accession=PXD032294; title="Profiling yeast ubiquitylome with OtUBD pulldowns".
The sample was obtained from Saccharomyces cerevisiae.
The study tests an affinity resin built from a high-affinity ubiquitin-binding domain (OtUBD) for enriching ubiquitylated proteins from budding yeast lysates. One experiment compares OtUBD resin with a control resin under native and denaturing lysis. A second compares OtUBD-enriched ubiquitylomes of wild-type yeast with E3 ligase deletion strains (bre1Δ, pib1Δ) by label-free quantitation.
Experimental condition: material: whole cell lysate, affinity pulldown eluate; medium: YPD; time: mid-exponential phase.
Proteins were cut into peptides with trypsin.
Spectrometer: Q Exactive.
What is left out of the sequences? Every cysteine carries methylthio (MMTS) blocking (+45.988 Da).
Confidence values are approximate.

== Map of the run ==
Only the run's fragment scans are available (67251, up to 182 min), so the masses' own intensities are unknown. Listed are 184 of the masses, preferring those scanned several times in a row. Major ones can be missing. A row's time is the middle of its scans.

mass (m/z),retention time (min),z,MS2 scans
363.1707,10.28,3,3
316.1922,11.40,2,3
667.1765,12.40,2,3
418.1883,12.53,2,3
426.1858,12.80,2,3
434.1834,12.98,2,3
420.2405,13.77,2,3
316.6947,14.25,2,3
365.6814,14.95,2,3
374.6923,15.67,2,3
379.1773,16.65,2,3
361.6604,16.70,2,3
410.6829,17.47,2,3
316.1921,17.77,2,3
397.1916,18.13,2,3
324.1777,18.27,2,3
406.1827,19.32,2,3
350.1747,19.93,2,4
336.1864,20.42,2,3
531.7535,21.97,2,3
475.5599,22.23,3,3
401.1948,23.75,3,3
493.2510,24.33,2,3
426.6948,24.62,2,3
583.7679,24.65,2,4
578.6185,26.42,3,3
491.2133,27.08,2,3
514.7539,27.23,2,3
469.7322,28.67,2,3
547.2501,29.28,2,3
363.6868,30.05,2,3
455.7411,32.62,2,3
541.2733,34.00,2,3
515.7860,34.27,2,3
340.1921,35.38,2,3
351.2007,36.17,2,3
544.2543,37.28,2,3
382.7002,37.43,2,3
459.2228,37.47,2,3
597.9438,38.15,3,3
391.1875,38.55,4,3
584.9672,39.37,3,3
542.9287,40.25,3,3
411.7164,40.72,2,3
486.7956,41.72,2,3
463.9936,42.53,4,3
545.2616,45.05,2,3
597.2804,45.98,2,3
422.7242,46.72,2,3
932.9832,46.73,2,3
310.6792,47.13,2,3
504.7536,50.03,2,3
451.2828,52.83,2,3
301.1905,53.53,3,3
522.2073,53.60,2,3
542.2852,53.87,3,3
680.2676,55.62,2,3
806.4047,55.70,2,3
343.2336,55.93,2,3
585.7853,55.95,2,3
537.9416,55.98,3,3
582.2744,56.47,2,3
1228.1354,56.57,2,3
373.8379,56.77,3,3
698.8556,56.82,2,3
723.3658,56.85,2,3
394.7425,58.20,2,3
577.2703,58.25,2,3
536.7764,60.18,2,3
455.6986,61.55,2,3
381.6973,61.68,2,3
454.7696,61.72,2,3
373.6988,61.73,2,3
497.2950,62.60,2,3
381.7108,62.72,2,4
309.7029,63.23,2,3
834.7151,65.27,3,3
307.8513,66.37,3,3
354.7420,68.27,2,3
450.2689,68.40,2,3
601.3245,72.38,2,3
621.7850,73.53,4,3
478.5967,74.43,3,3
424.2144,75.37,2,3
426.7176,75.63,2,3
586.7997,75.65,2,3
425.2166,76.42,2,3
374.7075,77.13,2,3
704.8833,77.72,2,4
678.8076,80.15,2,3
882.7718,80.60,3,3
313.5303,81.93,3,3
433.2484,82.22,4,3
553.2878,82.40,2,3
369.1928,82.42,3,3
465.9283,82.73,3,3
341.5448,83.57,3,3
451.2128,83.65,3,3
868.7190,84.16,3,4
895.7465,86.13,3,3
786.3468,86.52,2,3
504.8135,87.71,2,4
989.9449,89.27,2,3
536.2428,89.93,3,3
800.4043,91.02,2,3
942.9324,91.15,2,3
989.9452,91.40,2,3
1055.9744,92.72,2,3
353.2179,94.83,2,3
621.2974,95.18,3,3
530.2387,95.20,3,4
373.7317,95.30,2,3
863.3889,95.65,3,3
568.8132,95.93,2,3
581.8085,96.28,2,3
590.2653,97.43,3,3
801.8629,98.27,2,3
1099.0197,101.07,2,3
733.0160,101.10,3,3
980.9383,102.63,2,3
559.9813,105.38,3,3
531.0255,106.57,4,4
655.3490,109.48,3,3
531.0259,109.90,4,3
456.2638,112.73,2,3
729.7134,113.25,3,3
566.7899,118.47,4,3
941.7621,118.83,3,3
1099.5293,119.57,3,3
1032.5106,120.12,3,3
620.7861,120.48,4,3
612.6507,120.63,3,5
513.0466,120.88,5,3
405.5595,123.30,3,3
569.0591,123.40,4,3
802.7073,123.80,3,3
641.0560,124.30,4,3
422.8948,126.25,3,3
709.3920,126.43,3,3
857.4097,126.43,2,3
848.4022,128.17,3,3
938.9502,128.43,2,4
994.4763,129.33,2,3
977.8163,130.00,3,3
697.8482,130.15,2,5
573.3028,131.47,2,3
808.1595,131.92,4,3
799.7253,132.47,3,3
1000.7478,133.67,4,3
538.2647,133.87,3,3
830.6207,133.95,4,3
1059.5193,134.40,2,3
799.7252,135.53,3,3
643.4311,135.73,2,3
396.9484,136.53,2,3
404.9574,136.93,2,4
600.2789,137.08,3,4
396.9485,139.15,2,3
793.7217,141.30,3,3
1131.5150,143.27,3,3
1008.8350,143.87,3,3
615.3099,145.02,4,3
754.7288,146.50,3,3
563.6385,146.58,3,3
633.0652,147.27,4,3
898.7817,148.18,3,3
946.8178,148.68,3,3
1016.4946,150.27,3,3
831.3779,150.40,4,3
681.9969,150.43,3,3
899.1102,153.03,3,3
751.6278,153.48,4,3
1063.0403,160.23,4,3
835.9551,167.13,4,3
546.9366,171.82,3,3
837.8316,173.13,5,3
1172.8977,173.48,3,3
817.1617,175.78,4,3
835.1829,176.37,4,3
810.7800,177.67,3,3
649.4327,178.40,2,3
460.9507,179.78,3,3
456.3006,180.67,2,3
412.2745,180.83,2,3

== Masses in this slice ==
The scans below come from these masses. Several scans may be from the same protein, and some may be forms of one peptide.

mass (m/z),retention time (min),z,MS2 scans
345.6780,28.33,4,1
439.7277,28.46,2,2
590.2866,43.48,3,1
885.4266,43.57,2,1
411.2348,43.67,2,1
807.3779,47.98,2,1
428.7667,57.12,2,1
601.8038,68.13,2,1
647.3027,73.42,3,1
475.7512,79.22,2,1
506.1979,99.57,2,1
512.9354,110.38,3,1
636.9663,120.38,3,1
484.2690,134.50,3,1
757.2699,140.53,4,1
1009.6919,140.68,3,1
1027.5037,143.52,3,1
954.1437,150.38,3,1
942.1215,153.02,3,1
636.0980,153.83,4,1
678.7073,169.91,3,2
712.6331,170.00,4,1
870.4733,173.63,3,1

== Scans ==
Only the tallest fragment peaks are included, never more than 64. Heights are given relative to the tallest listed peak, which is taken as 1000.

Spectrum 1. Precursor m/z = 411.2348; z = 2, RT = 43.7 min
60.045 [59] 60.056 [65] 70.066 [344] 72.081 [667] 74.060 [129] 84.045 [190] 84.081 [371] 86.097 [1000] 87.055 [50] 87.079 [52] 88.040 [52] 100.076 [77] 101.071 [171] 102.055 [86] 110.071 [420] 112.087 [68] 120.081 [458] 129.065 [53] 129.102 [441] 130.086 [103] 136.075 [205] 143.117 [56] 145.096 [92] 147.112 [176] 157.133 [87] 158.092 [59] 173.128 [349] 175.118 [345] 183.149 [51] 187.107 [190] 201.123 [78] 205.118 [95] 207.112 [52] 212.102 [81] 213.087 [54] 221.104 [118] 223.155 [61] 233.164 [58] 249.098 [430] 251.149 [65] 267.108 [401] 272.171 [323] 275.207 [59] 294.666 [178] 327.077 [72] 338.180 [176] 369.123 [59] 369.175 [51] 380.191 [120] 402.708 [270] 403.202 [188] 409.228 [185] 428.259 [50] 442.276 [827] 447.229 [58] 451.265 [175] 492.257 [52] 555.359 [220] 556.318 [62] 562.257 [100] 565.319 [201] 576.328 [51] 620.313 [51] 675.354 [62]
Rank 1: EHIPLGR
Conf.: leaning
Lower-ranked matches: none
Peak annotations:
- 70.066: imm. P
- 84.045: imm. E-H2O
- 86.097: imm. L/I
- 102.055: a1
- 110.071: imm. H
- 112.087: imm. R-NH3
- 158.092: y1-NH3
- 175.118: y1
- 249.098: b2-H2O
- 267.108: b2
- 380.191: b3
- 442.276: y4
- 555.359: y5

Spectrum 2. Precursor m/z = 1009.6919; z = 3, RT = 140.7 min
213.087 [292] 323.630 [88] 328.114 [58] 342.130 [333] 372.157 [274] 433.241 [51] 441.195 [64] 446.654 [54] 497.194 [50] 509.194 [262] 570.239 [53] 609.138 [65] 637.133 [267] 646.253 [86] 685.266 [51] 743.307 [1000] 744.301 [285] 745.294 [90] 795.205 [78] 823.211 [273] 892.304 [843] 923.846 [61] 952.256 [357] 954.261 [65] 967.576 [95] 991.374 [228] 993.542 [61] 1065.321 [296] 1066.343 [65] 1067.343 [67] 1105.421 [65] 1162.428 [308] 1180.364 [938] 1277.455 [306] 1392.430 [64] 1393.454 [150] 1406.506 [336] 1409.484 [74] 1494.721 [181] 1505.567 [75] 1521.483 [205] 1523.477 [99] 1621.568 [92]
Rank 1: CSNCHWELDPDEVEDGNVCPHCNAR selected as M+1
Conf.: confident
Lower-ranked matches: none
Peak annotations:
- 213.087: int. DP
- 323.630: y5 2+
- 328.114: int. DPD
- 342.130: int. PDE
- 372.157: y6 2+
- 441.195: int. LDPD
- 446.654: y7 2+
- 509.194: y4
- 570.239: int. PDEVE
- 609.138: a5
- 637.133: b5
- 646.253: y5
- 685.266: int. PDEVED
- 743.307: y6
- 823.211: b6
- 892.304: y7
- 923.846: y16 2+
- 952.256: b7
- 991.374: y8
- 1065.321: b8
- 1105.421: y9
- 1162.428: y10
- 1180.364: b9
- 1277.455: y11
- 1392.430: b11
- 1406.506: y12
- 1505.567: y13
- 1521.483: b12

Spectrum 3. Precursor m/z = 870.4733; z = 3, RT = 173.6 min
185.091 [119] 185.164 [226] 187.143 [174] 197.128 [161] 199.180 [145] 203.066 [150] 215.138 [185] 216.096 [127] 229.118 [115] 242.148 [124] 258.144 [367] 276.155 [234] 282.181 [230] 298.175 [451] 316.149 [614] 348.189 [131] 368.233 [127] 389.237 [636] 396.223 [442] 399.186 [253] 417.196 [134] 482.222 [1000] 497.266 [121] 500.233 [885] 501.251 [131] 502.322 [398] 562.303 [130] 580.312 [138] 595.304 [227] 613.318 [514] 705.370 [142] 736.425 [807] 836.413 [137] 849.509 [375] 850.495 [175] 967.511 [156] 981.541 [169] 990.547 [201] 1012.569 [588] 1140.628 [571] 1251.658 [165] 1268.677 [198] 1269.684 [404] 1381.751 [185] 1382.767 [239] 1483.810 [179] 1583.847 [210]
Rank 1: SDITTIPALNTTLQQYLSFILEK
Conf.: confident
Lower-ranked matches: none
Peak annotations:
- 187.143: int. IT-CO
- 197.128: int. IT-H2O
- 203.066: b2
- 215.138: int. IT
- 216.096: int. NT
- 229.118: int. DI
- 242.148: int. LQ
- 258.144: y2-H2O
- 276.155: y2
- 282.181: int. IPA
- 316.149: b3
- 348.189: int. LSF
- 389.237: y3
- 396.223: int. PALN
- 399.186: b4-H2O
- 417.196: b4
- 500.233: b5-H2O
- 502.322: y4
- 562.303: y9-NH3 2+
- 613.318: b6-H2O
- 736.425: y6
- 849.509: y7
- 981.541: y17-NH3 2+
- 1012.569: y8
- 1140.628: y9
- 1251.658: y10-NH3
- 1268.677: y10
- 1381.751: y11
- 1583.847: y13

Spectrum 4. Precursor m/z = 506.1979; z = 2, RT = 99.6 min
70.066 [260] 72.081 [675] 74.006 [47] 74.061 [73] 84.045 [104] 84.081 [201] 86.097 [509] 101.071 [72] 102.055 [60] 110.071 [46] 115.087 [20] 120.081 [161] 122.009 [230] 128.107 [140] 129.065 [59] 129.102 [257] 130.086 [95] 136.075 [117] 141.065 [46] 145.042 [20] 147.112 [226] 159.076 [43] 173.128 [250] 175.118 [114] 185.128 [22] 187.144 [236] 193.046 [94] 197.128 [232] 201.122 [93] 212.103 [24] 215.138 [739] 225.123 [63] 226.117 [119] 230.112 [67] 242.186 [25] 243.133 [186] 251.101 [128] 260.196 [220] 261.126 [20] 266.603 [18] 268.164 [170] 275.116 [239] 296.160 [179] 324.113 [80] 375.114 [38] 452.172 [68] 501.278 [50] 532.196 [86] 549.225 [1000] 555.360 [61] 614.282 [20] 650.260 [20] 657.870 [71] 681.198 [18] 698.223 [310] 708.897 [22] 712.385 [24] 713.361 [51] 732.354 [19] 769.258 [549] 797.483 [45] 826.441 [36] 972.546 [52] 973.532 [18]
Rank 1: ELACPQCR
Conf.: confident
Lower-ranked matches: none
Peak annotations:
- 70.066: imm. P
- 84.045: imm. E-H2O
- 86.097: imm. L/I
- 101.071: imm. Q
- 102.055: a1
- 175.118: y1
- 185.128: int. LA
- 215.138: a2
- 225.123: b2-H2O
- 226.117: int. PQ
- 243.133: b2
- 266.603: y4-NH3 2+
- 275.116: y4 2+
- 296.160: b3-H2O
- 324.113: y2
- 375.114: int. CPQ
- 452.172: y3
- 532.196: y4-NH3
- 549.225: y4
- 681.198: y5-NH3
- 698.223: y5
- 769.258: y6

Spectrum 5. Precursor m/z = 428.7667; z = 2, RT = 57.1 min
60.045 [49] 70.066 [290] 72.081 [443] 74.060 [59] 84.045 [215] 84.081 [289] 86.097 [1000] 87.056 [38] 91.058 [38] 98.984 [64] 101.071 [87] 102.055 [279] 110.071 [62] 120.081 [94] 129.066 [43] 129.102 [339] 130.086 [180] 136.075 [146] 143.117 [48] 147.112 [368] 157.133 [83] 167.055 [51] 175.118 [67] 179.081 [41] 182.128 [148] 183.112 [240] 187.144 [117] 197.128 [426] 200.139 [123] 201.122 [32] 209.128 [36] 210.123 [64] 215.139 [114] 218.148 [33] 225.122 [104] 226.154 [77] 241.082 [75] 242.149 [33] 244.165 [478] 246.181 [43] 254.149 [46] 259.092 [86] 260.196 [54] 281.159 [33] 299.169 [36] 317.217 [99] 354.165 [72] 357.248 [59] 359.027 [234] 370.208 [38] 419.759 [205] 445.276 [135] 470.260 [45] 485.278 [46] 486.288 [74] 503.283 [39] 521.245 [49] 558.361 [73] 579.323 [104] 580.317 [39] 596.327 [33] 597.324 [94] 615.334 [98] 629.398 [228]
Rank 1: QVAIQGIK
Conf.: confident
Lower-ranked matches: none
Peak annotations:
- 72.081: imm. V
- 84.045: imm. Q-NH3
- 84.081: imm. K-NH3
- 86.097: imm. L/I
- 101.071: a1
- 129.102: y1-H2O
- 130.086: y1-NH3
- 147.112: y1
- 200.139: a2
- 210.123: b2-H2O
- 260.196: y2
- 281.159: b3-H2O
- 299.169: b3
- 317.217: y3
- 370.208: int. AIQG
- 419.759: precursor-H2O 2+
- 445.276: y4
- 558.361: y5
- 579.323: b6-H2O
- 629.398: y6

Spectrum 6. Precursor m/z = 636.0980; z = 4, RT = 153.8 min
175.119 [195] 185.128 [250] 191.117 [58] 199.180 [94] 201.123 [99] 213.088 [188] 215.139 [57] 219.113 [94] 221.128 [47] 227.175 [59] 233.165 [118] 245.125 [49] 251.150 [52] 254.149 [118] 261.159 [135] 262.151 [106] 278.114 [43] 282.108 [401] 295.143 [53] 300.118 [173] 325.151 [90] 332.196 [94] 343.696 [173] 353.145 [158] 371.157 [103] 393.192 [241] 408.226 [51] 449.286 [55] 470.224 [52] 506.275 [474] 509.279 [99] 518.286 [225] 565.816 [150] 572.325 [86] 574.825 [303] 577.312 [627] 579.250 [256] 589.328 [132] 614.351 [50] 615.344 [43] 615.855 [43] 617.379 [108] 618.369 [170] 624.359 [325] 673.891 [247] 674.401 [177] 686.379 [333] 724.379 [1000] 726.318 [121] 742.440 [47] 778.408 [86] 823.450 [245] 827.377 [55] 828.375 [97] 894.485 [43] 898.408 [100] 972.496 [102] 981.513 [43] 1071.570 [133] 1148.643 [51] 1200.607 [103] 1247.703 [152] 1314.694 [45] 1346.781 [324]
Rank 1: KLAQHNIETLVVPDSAVFALMSR selected as M+2
Conf.: confident
Lower-ranked matches: none
Peak annotations:
- 175.119: y1
- 185.128: int. LA
- 191.117: int. FA-CO
- 213.088: int. PD
- 215.139: int. TL
- 219.113: int. FA
- 245.125: y2-NH3
- 262.151: y2
- 282.108: int. PDS-H2O
- 300.118: int. PDS
- 332.196: int. FAL
- 371.157: int. PDSA
- 393.192: y3
- 470.224: int. PDSAV
- 506.275: y4
- 509.279: b9-H2O 2+
- 518.286: b9 2+
- 565.816: b10-H2O 2+
- 574.825: b10 2+
- 577.312: y5
- 624.359: b11 2+
- 673.891: b12 2+
- 724.379: y6
- 823.450: y7
- 894.485: y8
- 981.513: y9
- 1148.643: b10
- 1247.703: b11
- 1346.781: b12

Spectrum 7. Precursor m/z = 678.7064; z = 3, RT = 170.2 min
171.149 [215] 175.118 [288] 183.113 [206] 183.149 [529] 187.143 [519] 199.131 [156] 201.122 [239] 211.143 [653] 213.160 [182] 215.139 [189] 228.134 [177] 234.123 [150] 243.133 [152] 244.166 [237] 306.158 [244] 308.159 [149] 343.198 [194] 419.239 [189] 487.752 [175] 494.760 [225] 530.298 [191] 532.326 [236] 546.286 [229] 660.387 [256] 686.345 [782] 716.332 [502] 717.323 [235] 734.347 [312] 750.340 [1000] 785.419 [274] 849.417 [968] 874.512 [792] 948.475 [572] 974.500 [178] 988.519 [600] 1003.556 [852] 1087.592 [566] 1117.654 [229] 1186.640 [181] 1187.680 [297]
Rank 1: QVQGSYAIALETLQLLMR
Conf.: confident
Lower-ranked matches: none
Peak annotations:
- 175.118: y1
- 228.134: b2
- 306.158: y2
- 343.198: int. TLQ
- 419.239: y3
- 532.326: y4
- 660.387: y5
- 716.332: b7-H2O
- 717.323: b7-NH3
- 734.347: b7
- 874.512: y7
- 1003.556: y8
- 1187.680: y10

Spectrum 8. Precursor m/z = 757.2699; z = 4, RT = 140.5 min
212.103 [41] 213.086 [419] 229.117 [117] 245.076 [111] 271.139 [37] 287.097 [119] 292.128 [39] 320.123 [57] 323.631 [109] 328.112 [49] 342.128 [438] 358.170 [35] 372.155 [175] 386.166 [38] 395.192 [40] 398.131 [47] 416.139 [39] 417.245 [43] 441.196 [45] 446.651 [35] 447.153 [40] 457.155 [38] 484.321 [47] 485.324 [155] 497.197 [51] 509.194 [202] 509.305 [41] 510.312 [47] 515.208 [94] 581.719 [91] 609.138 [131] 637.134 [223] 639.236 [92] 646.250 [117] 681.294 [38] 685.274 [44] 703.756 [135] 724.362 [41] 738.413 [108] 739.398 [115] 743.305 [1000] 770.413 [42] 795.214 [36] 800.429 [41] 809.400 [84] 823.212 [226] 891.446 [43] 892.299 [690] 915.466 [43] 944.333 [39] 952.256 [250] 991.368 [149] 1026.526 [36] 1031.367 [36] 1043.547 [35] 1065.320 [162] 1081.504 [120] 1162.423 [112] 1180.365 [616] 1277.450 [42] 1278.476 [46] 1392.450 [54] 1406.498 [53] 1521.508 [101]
Rank 1: CSNCHWELDPDEVEDGNVCPHCNAR
Conf.: confident
Lower-ranked matches: none
Peak annotations:
- 213.086: int. DP
- 229.117: int. LD
- 245.076: int. DE
- 271.139: int. GNV
- 287.097: int. DGN
- 323.631: y5 2+
- 328.112: int. DPD
- 342.128: int. PDE
- 372.155: y6 2+
- 386.166: int. DGNV
- 416.139: int. EDGN
- 441.196: int. LDPD
- 446.651: y7 2+
- 447.153: y7 2+ isotope
- 457.155: int. DPDE
- 509.194: y4
- 581.719: y10 2+
- 609.138: a5
- 637.134: b5
- 639.236: y11 2+
- 646.250: y5
- 703.756: y12 2+
- 743.305: y6
- 795.214: a6
- 823.212: b6
- 892.299: y7
- 952.256: b7
- 991.368: y8
- 1065.320: b8
- 1162.423: y10
- 1180.365: b9
- 1277.450: y11
- 1392.450: b11
- 1406.498: y12
- 1521.508: b12

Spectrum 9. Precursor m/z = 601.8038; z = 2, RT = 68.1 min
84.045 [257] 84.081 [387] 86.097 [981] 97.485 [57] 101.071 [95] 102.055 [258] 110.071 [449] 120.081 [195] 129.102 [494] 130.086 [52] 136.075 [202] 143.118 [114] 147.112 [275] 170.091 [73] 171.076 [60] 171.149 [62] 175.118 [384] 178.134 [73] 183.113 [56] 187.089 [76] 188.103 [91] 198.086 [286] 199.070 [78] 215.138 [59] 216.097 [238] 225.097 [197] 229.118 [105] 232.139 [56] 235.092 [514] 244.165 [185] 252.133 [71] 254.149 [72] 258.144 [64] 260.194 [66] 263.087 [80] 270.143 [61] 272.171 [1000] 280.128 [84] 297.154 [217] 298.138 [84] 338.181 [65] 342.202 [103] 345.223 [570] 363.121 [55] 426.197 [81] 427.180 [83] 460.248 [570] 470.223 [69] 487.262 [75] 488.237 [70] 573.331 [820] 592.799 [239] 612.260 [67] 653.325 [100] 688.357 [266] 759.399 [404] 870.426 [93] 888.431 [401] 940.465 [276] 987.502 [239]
Rank 1: unidentified

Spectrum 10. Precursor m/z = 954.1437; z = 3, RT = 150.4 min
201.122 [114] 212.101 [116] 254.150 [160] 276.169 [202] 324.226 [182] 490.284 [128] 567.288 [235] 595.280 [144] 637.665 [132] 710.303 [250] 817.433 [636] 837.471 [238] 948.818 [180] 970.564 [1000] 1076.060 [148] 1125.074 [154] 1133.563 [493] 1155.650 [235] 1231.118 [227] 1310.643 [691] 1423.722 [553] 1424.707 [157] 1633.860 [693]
Rank 1: unassigned

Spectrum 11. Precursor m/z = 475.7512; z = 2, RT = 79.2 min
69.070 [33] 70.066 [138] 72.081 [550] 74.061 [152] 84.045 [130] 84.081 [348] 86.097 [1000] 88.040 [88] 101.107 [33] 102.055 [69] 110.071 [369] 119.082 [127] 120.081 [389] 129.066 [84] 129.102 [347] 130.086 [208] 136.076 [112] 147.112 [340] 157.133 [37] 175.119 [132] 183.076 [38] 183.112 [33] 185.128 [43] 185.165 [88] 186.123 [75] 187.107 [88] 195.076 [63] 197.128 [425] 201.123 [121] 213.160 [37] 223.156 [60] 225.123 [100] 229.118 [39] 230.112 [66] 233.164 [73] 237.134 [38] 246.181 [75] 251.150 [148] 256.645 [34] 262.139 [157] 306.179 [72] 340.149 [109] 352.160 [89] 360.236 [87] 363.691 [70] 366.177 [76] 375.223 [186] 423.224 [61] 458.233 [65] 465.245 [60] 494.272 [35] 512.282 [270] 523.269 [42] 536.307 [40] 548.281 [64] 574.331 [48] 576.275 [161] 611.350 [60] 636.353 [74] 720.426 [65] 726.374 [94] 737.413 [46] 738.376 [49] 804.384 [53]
Rank 1: [Gln->pyro-Glu]-QIDVHLDK
Conf.: confident
Lower-ranked matches: none
Peak annotations:
- 72.081: imm. V
- 84.045: a1
- 84.081: imm. K-NH3
- 86.097: imm. L/I
- 88.040: imm. D
- 101.107: imm. K
- 110.071: imm. H
- 129.102: y1-H2O
- 130.086: y1-NH3
- 147.112: y1
- 197.128: a2
- 201.123: int. ID-CO
- 223.156: int. HL-CO
- 225.123: b2
- 229.118: int. ID
- 237.134: int. VH
- 251.150: int. HL
- 256.645: y4 2+
- 262.139: y2
- 306.179: y5 2+
- 340.149: b3
- 352.160: int. DVH
- 363.691: y6 2+
- 366.177: int. HLD
- 375.223: y3
- 465.245: int. IDVH
- 494.272: y4-H2O
- 512.282: y4
- 548.281: a5
- 576.275: b5
- 611.350: y5
- 726.374: y6
- 804.384: b7

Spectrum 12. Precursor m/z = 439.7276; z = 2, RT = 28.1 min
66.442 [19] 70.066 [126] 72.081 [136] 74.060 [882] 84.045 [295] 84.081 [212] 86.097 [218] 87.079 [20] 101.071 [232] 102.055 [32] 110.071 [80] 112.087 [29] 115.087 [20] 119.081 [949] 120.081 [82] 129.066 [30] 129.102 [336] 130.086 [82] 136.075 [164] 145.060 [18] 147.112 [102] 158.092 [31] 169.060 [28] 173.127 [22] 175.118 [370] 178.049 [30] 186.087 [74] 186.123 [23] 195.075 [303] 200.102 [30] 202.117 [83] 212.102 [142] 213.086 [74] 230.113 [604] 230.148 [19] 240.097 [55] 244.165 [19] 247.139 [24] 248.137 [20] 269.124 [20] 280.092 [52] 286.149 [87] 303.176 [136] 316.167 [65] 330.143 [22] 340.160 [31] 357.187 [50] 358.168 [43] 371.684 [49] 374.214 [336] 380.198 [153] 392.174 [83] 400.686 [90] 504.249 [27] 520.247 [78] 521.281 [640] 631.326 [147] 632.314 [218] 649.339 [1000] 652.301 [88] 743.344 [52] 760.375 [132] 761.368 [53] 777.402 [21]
Rank 1: TQQFAQR
Conf.: confident
Lower-ranked matches: none
Peak annotations:
- 74.060: a1
- 84.045: imm. Q-NH3
- 101.071: imm. Q
- 112.087: imm. R-NH3
- 120.081: imm. F
- 158.092: y1-NH3
- 175.118: y1
- 200.102: int. AQ
- 202.117: a2
- 212.102: b2-H2O
- 213.086: b2-NH3
- 230.113: b2
- 286.149: y2-NH3
- 303.176: y2
- 340.160: b3-H2O
- 357.187: y3-NH3
- 358.168: b3
- 374.214: y3
- 504.249: y4-NH3
- 521.281: y4
- 632.314: y5-NH3
- 649.339: y5
- 760.375: y6-NH3
- 777.402: y6

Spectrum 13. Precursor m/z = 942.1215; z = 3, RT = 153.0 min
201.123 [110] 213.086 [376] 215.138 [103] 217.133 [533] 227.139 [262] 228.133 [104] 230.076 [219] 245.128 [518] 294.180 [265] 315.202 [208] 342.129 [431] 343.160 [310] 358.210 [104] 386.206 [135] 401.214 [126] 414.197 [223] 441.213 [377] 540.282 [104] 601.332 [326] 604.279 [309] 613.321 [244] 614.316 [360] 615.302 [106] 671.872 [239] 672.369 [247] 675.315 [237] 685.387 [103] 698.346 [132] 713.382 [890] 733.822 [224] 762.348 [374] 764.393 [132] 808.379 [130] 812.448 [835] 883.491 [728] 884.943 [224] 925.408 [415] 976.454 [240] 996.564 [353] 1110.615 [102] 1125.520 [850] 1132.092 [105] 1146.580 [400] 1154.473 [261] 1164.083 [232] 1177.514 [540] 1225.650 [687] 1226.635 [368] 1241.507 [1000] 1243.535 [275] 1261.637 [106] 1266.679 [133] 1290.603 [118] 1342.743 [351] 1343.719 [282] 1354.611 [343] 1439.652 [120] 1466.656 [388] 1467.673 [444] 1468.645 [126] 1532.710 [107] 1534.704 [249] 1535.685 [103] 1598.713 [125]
Rank 1: YPQLVYPDLGPLPDEPGYEEFQQK selected as M+2
Conf.: fairly confident
Lower-ranked matches: none
Peak annotations:
- 386.206: y3-NH3
- 601.332: b5
- 733.822: y12 2+
- 764.393: b6
- 808.379: y6
- 1125.520: y9
- 1146.580: b10

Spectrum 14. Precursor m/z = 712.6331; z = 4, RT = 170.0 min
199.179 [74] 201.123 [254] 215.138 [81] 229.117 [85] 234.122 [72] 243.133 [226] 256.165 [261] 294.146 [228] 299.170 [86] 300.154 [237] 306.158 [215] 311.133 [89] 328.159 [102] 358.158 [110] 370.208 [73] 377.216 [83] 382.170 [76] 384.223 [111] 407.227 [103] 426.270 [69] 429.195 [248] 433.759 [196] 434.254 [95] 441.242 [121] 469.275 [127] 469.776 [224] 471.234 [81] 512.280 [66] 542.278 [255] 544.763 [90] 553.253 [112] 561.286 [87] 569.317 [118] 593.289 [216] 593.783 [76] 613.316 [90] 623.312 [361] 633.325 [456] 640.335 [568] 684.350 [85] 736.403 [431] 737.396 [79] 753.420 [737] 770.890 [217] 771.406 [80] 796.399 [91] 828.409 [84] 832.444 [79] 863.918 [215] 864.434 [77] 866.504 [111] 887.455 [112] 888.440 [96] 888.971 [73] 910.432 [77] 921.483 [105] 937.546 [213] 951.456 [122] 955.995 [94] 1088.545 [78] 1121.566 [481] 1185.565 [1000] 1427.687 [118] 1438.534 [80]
Rank 1: IANAAAQLIAAIADIELPHGAW[Trp->Kynurenin]PELM[Oxidation]K
Conf.: fairly confident
Lower-ranked matches: none
Peak annotations:
- 201.123: int. DI-CO
- 215.138: int. IE-CO
- 229.117: int. DI
- 243.133: int. IE
- 256.165: int. IAA
- 294.146: y2
- 299.170: b3
- 300.154: int. IAD
- 328.159: int. ANAA
- 358.158: int. DIE
- 370.208: b4
- 384.223: int. AAQL
- 407.227: y3
- 426.270: int. AQLI
- 429.195: int. ADIE
- 441.242: b5
- 512.280: b6
- 544.763: y9 2+
- 561.286: y10-CH4SO 2+
- 593.289: y10 2+
- 623.312: b7-NH3
- 633.325: y5
- 640.335: b7
- 736.403: b8-NH3
- 753.420: b8
- 770.890: y13 2+
- 828.409: y14 2+
- 863.918: y15 2+
- 866.504: b9
- 887.455: y8-CH4SO
- 937.546: b10
- 951.456: y8
- 955.995: y17 2+
- 1121.566: y10-CH4SO
- 1185.565: y10
- 1427.687: y12

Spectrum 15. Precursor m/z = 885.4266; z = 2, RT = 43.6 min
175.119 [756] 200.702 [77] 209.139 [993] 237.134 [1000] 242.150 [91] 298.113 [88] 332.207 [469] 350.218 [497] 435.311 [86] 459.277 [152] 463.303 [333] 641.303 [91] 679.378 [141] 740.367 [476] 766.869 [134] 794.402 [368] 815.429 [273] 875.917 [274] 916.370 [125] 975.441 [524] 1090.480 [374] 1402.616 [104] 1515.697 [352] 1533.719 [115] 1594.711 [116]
Rank 1: HVIITDDEEEEQRR selected as M+1
Conf.: confident
Lower-ranked matches: none
Peak annotations:
- 175.119: y1
- 209.139: a2
- 237.134: b2
- 332.207: b3-H2O
- 350.218: b3
- 459.277: y3
- 463.303: b4
- 679.378: b6
- 766.869: y12 2+
- 794.402: b7
- 875.917: precursor-H2O 2+
- 975.441: y7
- 1090.480: y8
- 1402.616: y11-NH3
- 1515.697: y12-NH3

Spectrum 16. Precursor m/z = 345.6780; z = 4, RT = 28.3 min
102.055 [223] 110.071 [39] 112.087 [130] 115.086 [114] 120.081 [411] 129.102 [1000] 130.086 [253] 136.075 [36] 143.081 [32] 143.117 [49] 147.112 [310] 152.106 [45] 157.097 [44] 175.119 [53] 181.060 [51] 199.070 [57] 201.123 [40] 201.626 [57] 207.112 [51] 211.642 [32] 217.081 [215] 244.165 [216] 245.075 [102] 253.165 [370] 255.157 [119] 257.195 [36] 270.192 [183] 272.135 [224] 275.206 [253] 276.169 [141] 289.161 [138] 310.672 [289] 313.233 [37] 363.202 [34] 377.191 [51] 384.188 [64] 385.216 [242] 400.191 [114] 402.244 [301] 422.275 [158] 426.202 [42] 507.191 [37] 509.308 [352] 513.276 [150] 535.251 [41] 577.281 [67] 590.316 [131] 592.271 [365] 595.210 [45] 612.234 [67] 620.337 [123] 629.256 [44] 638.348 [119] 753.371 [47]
Rank 1: LRDQNDESFKK
Conf.: confident
Lower-ranked matches: none
Peak annotations:
- 102.055: imm. E
- 112.087: imm. R-NH3
- 120.081: imm. F
- 129.102: y1-H2O
- 130.086: y1-NH3
- 147.112: y1
- 199.070: int. ES-H2O
- 211.642: y3 2+
- 217.081: int. ES
- 245.075: int. DE
- 253.165: b2-NH3
- 255.157: y4 2+
- 257.195: y2-H2O
- 270.192: b2
- 272.135: int. RD
- 275.206: y2
- 276.169: int. FK
- 310.672: y5-H2O 2+
- 363.202: int. SFK
- 377.191: y6 2+
- 385.216: b3
- 400.191: int. RDQ
- 422.275: y3
- 509.308: y4
- 513.276: b4
- 620.337: y5-H2O
- 638.348: y5
- 753.371: y6

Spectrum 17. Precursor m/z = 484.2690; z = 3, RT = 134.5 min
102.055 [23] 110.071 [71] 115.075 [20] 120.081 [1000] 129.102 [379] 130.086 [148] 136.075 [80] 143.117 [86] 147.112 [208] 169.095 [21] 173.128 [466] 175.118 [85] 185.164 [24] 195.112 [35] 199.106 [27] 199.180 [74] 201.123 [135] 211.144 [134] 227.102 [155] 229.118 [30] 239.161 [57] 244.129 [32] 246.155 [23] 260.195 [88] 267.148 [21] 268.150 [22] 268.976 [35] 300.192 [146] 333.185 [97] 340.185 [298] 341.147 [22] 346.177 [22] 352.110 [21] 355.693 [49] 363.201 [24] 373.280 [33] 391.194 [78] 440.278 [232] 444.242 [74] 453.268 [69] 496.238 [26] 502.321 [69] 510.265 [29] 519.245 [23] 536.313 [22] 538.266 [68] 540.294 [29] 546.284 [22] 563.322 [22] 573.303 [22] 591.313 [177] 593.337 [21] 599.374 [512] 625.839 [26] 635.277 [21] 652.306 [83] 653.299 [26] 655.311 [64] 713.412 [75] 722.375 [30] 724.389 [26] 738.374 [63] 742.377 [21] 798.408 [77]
Rank 1: SIKDFFNPELIK
Conf.: confident
Lower-ranked matches: none
Peak annotations:
- 102.055: imm. E
- 120.081: imm. F
- 129.102: y1-H2O
- 130.086: y1-NH3
- 147.112: y1
- 173.128: a2
- 199.106: int. PE-CO
- 201.123: b2
- 227.102: int. PE
- 244.129: int. KD
- 260.195: y2
- 300.192: y5 2+
- 340.185: int. PEL
- 373.280: y3
- 391.194: int. KDF
- 444.242: b4
- 453.268: int. PELI
- 502.321: y4
- 538.266: int. KDFF
- 573.303: b5-H2O
- 591.313: b5
- 599.374: y5
- 625.839: y10 2+
- 713.412: y6
- 738.374: b6

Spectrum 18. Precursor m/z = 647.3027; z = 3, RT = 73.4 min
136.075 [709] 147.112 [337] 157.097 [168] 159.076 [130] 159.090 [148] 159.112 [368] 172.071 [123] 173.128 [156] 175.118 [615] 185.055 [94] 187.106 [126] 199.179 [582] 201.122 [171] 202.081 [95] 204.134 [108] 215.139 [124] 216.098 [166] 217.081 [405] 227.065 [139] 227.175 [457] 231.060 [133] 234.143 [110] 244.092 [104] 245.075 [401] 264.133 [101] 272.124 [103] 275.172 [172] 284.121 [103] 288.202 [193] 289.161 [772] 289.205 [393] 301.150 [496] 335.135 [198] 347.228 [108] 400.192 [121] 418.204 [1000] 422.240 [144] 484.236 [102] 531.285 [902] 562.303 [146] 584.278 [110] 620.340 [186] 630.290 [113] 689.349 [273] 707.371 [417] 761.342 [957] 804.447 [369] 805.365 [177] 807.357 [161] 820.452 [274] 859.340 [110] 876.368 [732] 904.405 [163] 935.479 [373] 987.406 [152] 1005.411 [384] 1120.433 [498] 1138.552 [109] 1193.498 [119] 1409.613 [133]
Rank 1: KLSQYSIDEDDDIENR
Conf.: confident
Lower-ranked matches: none
Peak annotations:
- 136.075: imm. Y
- 173.128: int. LS-CO
- 175.118: y1
- 201.122: int. LS
- 216.098: int. SQ
- 217.081: int. DE-CO
- 227.065: int. DE-H2O
- 231.060: int. DD
- 244.092: int. EN
- 245.075: int. DE
- 289.161: y2
- 400.192: y3-H2O
- 418.204: y3
- 531.285: y4
- 620.340: b5
- 707.371: b6
- 761.342: y6
- 820.452: b7
- 859.340: y7-NH3
- 876.368: y7
- 935.479: b8
- 987.406: y8-H2O
- 1005.411: y8
- 1120.433: y9
- 1409.613: b12

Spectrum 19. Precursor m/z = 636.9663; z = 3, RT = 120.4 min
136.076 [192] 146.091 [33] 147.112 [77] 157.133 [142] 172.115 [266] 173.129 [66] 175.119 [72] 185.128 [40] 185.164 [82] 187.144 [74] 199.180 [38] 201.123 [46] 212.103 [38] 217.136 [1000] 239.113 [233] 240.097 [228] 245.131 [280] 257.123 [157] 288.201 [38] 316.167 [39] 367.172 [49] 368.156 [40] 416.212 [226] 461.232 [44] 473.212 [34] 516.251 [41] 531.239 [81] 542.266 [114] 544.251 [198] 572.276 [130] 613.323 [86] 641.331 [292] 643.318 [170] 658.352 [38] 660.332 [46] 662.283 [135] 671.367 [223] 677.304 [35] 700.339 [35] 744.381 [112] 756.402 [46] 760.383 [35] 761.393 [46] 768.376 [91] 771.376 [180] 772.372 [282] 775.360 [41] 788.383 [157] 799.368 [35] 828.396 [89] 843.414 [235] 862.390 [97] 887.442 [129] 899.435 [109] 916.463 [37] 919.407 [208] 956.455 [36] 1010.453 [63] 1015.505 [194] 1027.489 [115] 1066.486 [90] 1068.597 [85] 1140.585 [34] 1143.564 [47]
Rank 1: NREAAVMAFGSIMDGPDK
Conf.: fairly confident
Lower-ranked matches: none
Peak annotations:
- 147.112: y1
- 257.123: y5-H2O 2+
- 416.212: y4
- 531.239: y5
- 542.266: b5
- 641.331: b6
- 662.283: y6
- 744.381: a7
- 772.372: b7
- 775.360: y7
- 843.414: b8
- 862.390: y8
- 919.407: y9
- 1066.486: y10

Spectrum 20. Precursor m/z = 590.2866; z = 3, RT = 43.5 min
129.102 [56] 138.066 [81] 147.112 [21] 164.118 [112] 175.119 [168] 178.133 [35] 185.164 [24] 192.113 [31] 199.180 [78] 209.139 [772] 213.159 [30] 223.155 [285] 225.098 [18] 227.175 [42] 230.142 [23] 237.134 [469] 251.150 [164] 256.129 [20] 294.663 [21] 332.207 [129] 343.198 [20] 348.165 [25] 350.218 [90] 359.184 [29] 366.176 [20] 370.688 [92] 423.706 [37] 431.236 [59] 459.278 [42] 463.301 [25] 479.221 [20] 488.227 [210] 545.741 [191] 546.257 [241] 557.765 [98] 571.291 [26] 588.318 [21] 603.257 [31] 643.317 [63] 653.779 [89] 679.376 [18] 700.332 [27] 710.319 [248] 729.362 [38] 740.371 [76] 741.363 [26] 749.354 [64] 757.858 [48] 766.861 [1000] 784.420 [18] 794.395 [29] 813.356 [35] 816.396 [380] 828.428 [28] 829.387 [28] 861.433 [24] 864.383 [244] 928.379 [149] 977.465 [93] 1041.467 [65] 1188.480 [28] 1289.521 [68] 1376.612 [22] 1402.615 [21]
Rank 1: HVIITDDEEEEQRR
Conf.: confident
Lower-ranked matches: none
Peak annotations:
- 175.119: y1
- 185.164: int. VI-CO
- 199.180: int. II-CO
- 209.139: a2
- 213.159: int. VI
- 227.175: int. II
- 230.142: y3 2+
- 237.134: b2
- 294.663: y4 2+
- 332.207: b3-H2O
- 350.218: b3
- 359.184: y5 2+
- 423.706: y6 2+
- 459.278: y3
- 463.301: b4
- 479.221: y7-H2O 2+
- 488.227: y7 2+
- 545.741: y8 2+
- 571.291: y4-NH3
- 588.318: y4
- 603.257: y9 2+
- 653.779: y10 2+
- 679.376: b6
- 700.332: y5-NH3
- 710.319: y11 2+
- 757.858: y12-H2O 2+
- 766.861: y12 2+
- 794.395: b7
- 816.396: y13 2+
- 1188.480: y9-NH3
- 1289.521: y10-NH3
- 1402.615: y11-NH3

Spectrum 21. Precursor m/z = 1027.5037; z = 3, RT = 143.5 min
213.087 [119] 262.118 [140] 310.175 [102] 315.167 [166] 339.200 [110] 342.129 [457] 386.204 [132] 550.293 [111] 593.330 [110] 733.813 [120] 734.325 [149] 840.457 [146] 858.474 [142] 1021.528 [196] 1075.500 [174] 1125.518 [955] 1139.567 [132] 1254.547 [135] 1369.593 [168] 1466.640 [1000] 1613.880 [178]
Rank 1: EKYPQLVYPDLGPLPDEPGYEEFQQK selected as M+1
Conf.: fairly confident
Lower-ranked matches: none
Peak annotations:
- 213.087: int. PD
- 339.200: int. PQL
- 342.129: int. PDE
- 386.204: y3-NH3
- 550.293: y4
- 593.330: int. PDLGPL
- 733.813: y12 2+
- 840.457: b7-H2O
- 858.474: b7
- 1021.528: b8
- 1125.518: y9
- 1254.547: y10
- 1369.593: y11
- 1466.640: y12
- 1613.880: b14

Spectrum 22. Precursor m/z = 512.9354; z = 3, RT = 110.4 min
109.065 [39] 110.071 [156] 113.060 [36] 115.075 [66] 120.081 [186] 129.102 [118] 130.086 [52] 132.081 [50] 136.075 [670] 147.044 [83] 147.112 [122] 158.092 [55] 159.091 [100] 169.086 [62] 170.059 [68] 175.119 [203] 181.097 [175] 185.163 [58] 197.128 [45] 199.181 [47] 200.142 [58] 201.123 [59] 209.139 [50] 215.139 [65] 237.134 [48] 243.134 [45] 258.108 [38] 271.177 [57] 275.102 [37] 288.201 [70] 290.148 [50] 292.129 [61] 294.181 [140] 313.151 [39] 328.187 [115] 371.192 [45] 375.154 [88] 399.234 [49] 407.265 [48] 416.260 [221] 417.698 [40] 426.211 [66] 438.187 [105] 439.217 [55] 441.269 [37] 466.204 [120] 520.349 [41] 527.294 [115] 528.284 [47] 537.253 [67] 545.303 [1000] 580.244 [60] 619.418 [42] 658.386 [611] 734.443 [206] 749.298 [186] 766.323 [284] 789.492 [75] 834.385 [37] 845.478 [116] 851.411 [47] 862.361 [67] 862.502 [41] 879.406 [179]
Rank 1: WNHVNDLIEQIR
Conf.: confident
Lower-ranked matches: none
Peak annotations:
- 110.071: imm. H
- 158.092: y1-NH3
- 159.091: imm. W
- 175.119: y1
- 209.139: int. HV-CO
- 215.139: int. IE-CO
- 237.134: int. HV
- 243.134: int. IE
- 258.108: int. EQ
- 271.177: y2-NH3
- 288.201: y2
- 371.192: int. IEQ
- 375.154: b6-NH3 2+
- 399.234: y3-NH3
- 416.260: y3
- 438.187: b3
- 466.204: int. HVND
- 527.294: y4-H2O
- 537.253: b4
- 545.303: y4
- 658.386: y5
- 749.298: b6-NH3
- 766.323: b6
- 851.411: a7
- 879.406: b7

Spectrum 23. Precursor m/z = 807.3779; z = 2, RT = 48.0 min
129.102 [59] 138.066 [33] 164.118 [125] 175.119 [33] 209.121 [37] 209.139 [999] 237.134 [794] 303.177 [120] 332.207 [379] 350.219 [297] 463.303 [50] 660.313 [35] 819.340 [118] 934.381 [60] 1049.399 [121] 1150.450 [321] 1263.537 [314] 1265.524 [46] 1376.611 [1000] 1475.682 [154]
Rank 1: HVIITDDEEEEQR selected as M+1
Conf.: confident
Lower-ranked matches: none
Peak annotations:
- 175.119: y1
- 209.139: a2
- 237.134: b2
- 303.177: y2
- 332.207: b3-H2O
- 350.219: b3
- 463.303: b4
- 819.340: y6
- 934.381: y7
- 1049.399: y8
- 1150.450: y9
- 1263.537: y10
- 1376.611: y11
- 1475.682: y12

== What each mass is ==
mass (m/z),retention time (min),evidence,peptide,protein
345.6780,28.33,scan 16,LRDQNDESFKK,PSH1
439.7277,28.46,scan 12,TQQFAQR,KAP95
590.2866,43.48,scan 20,HVIITDDEEEEQRR,PSH1
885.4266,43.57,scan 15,HVIITDDEEEEQRR selected as M+1,PSH1
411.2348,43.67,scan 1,EHIPLGR (uncertain),"PSH1, if the peptide is right"
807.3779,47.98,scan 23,HVIITDDEEEEQR selected as M+1,PSH1
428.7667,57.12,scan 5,QVAIQGIK,GCD7
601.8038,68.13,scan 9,no label,-
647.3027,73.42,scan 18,KLSQYSIDEDDDIENR,CCR4
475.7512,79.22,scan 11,[Gln->pyro-Glu]-QIDVHLDK,GCD7
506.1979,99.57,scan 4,ELACPQCR,PSH1
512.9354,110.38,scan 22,WNHVNDLIEQIR,GCD7
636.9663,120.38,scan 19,NREAAVMAFGSIMDGPDK,KAP95
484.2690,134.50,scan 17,SIKDFFNPELIK,UBP10
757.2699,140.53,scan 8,CSNCHWELDPDEVEDGNVCPHCNAR,PSH1
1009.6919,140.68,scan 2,CSNCHWELDPDEVEDGNVCPHCNAR selected as M+1,PSH1
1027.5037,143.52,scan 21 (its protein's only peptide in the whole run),EKYPQLVYPDLGPLPDEPGYEEFQQK selected as M+1,RSC2 (rests on one peptide)
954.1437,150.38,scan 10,no label,-
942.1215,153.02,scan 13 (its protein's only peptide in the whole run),YPQLVYPDLGPLPDEPGYEEFQQK selected as M+2,RSC2 (rests on one peptide)
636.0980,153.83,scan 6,KLAQHNIETLVVPDSAVFALMSR selected as M+2,GCD7
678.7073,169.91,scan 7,QVQGSYAIALETLQLLMR,GCD7
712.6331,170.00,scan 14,IANAAAQLIAAIADIELPHGAW[Trp->Kynurenin]PELM[Oxidation]K,KAP95
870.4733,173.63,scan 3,SDITTIPALNTTLQQYLSFILEK,PSH1

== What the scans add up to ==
- Scans 2, 3, 4, 8, 15, 16, 20 and 23: 6 peptides of RING finger protein PSH1 (PSH1, Q12161). These scans cover residues 65-106, 150-174 and 306-319 of its 406 residues. Scan 1 may belong here too.
- Scans 5, 6, 7, 11 and 22: 5 peptides of Translation initiation factor eIF2B subunit beta (GCD7, P32502). These scans cover residues 33-50, 57-68, 152-159, 232-254 and 371-378 of its 381 residues.
- Scans 12, 14 and 19: 3 peptides of Importin subunit beta-1 (KAP95, Q06142). These scans cover residues 77-83, 111-137 and 385-402 of its 861 residues.
- Scans 13 and 21: 2 peptides of Chromatin structure-remodeling complex subunit RSC2 (RSC2, Q06488). These scans cover residues 123-148 of its 889 residues.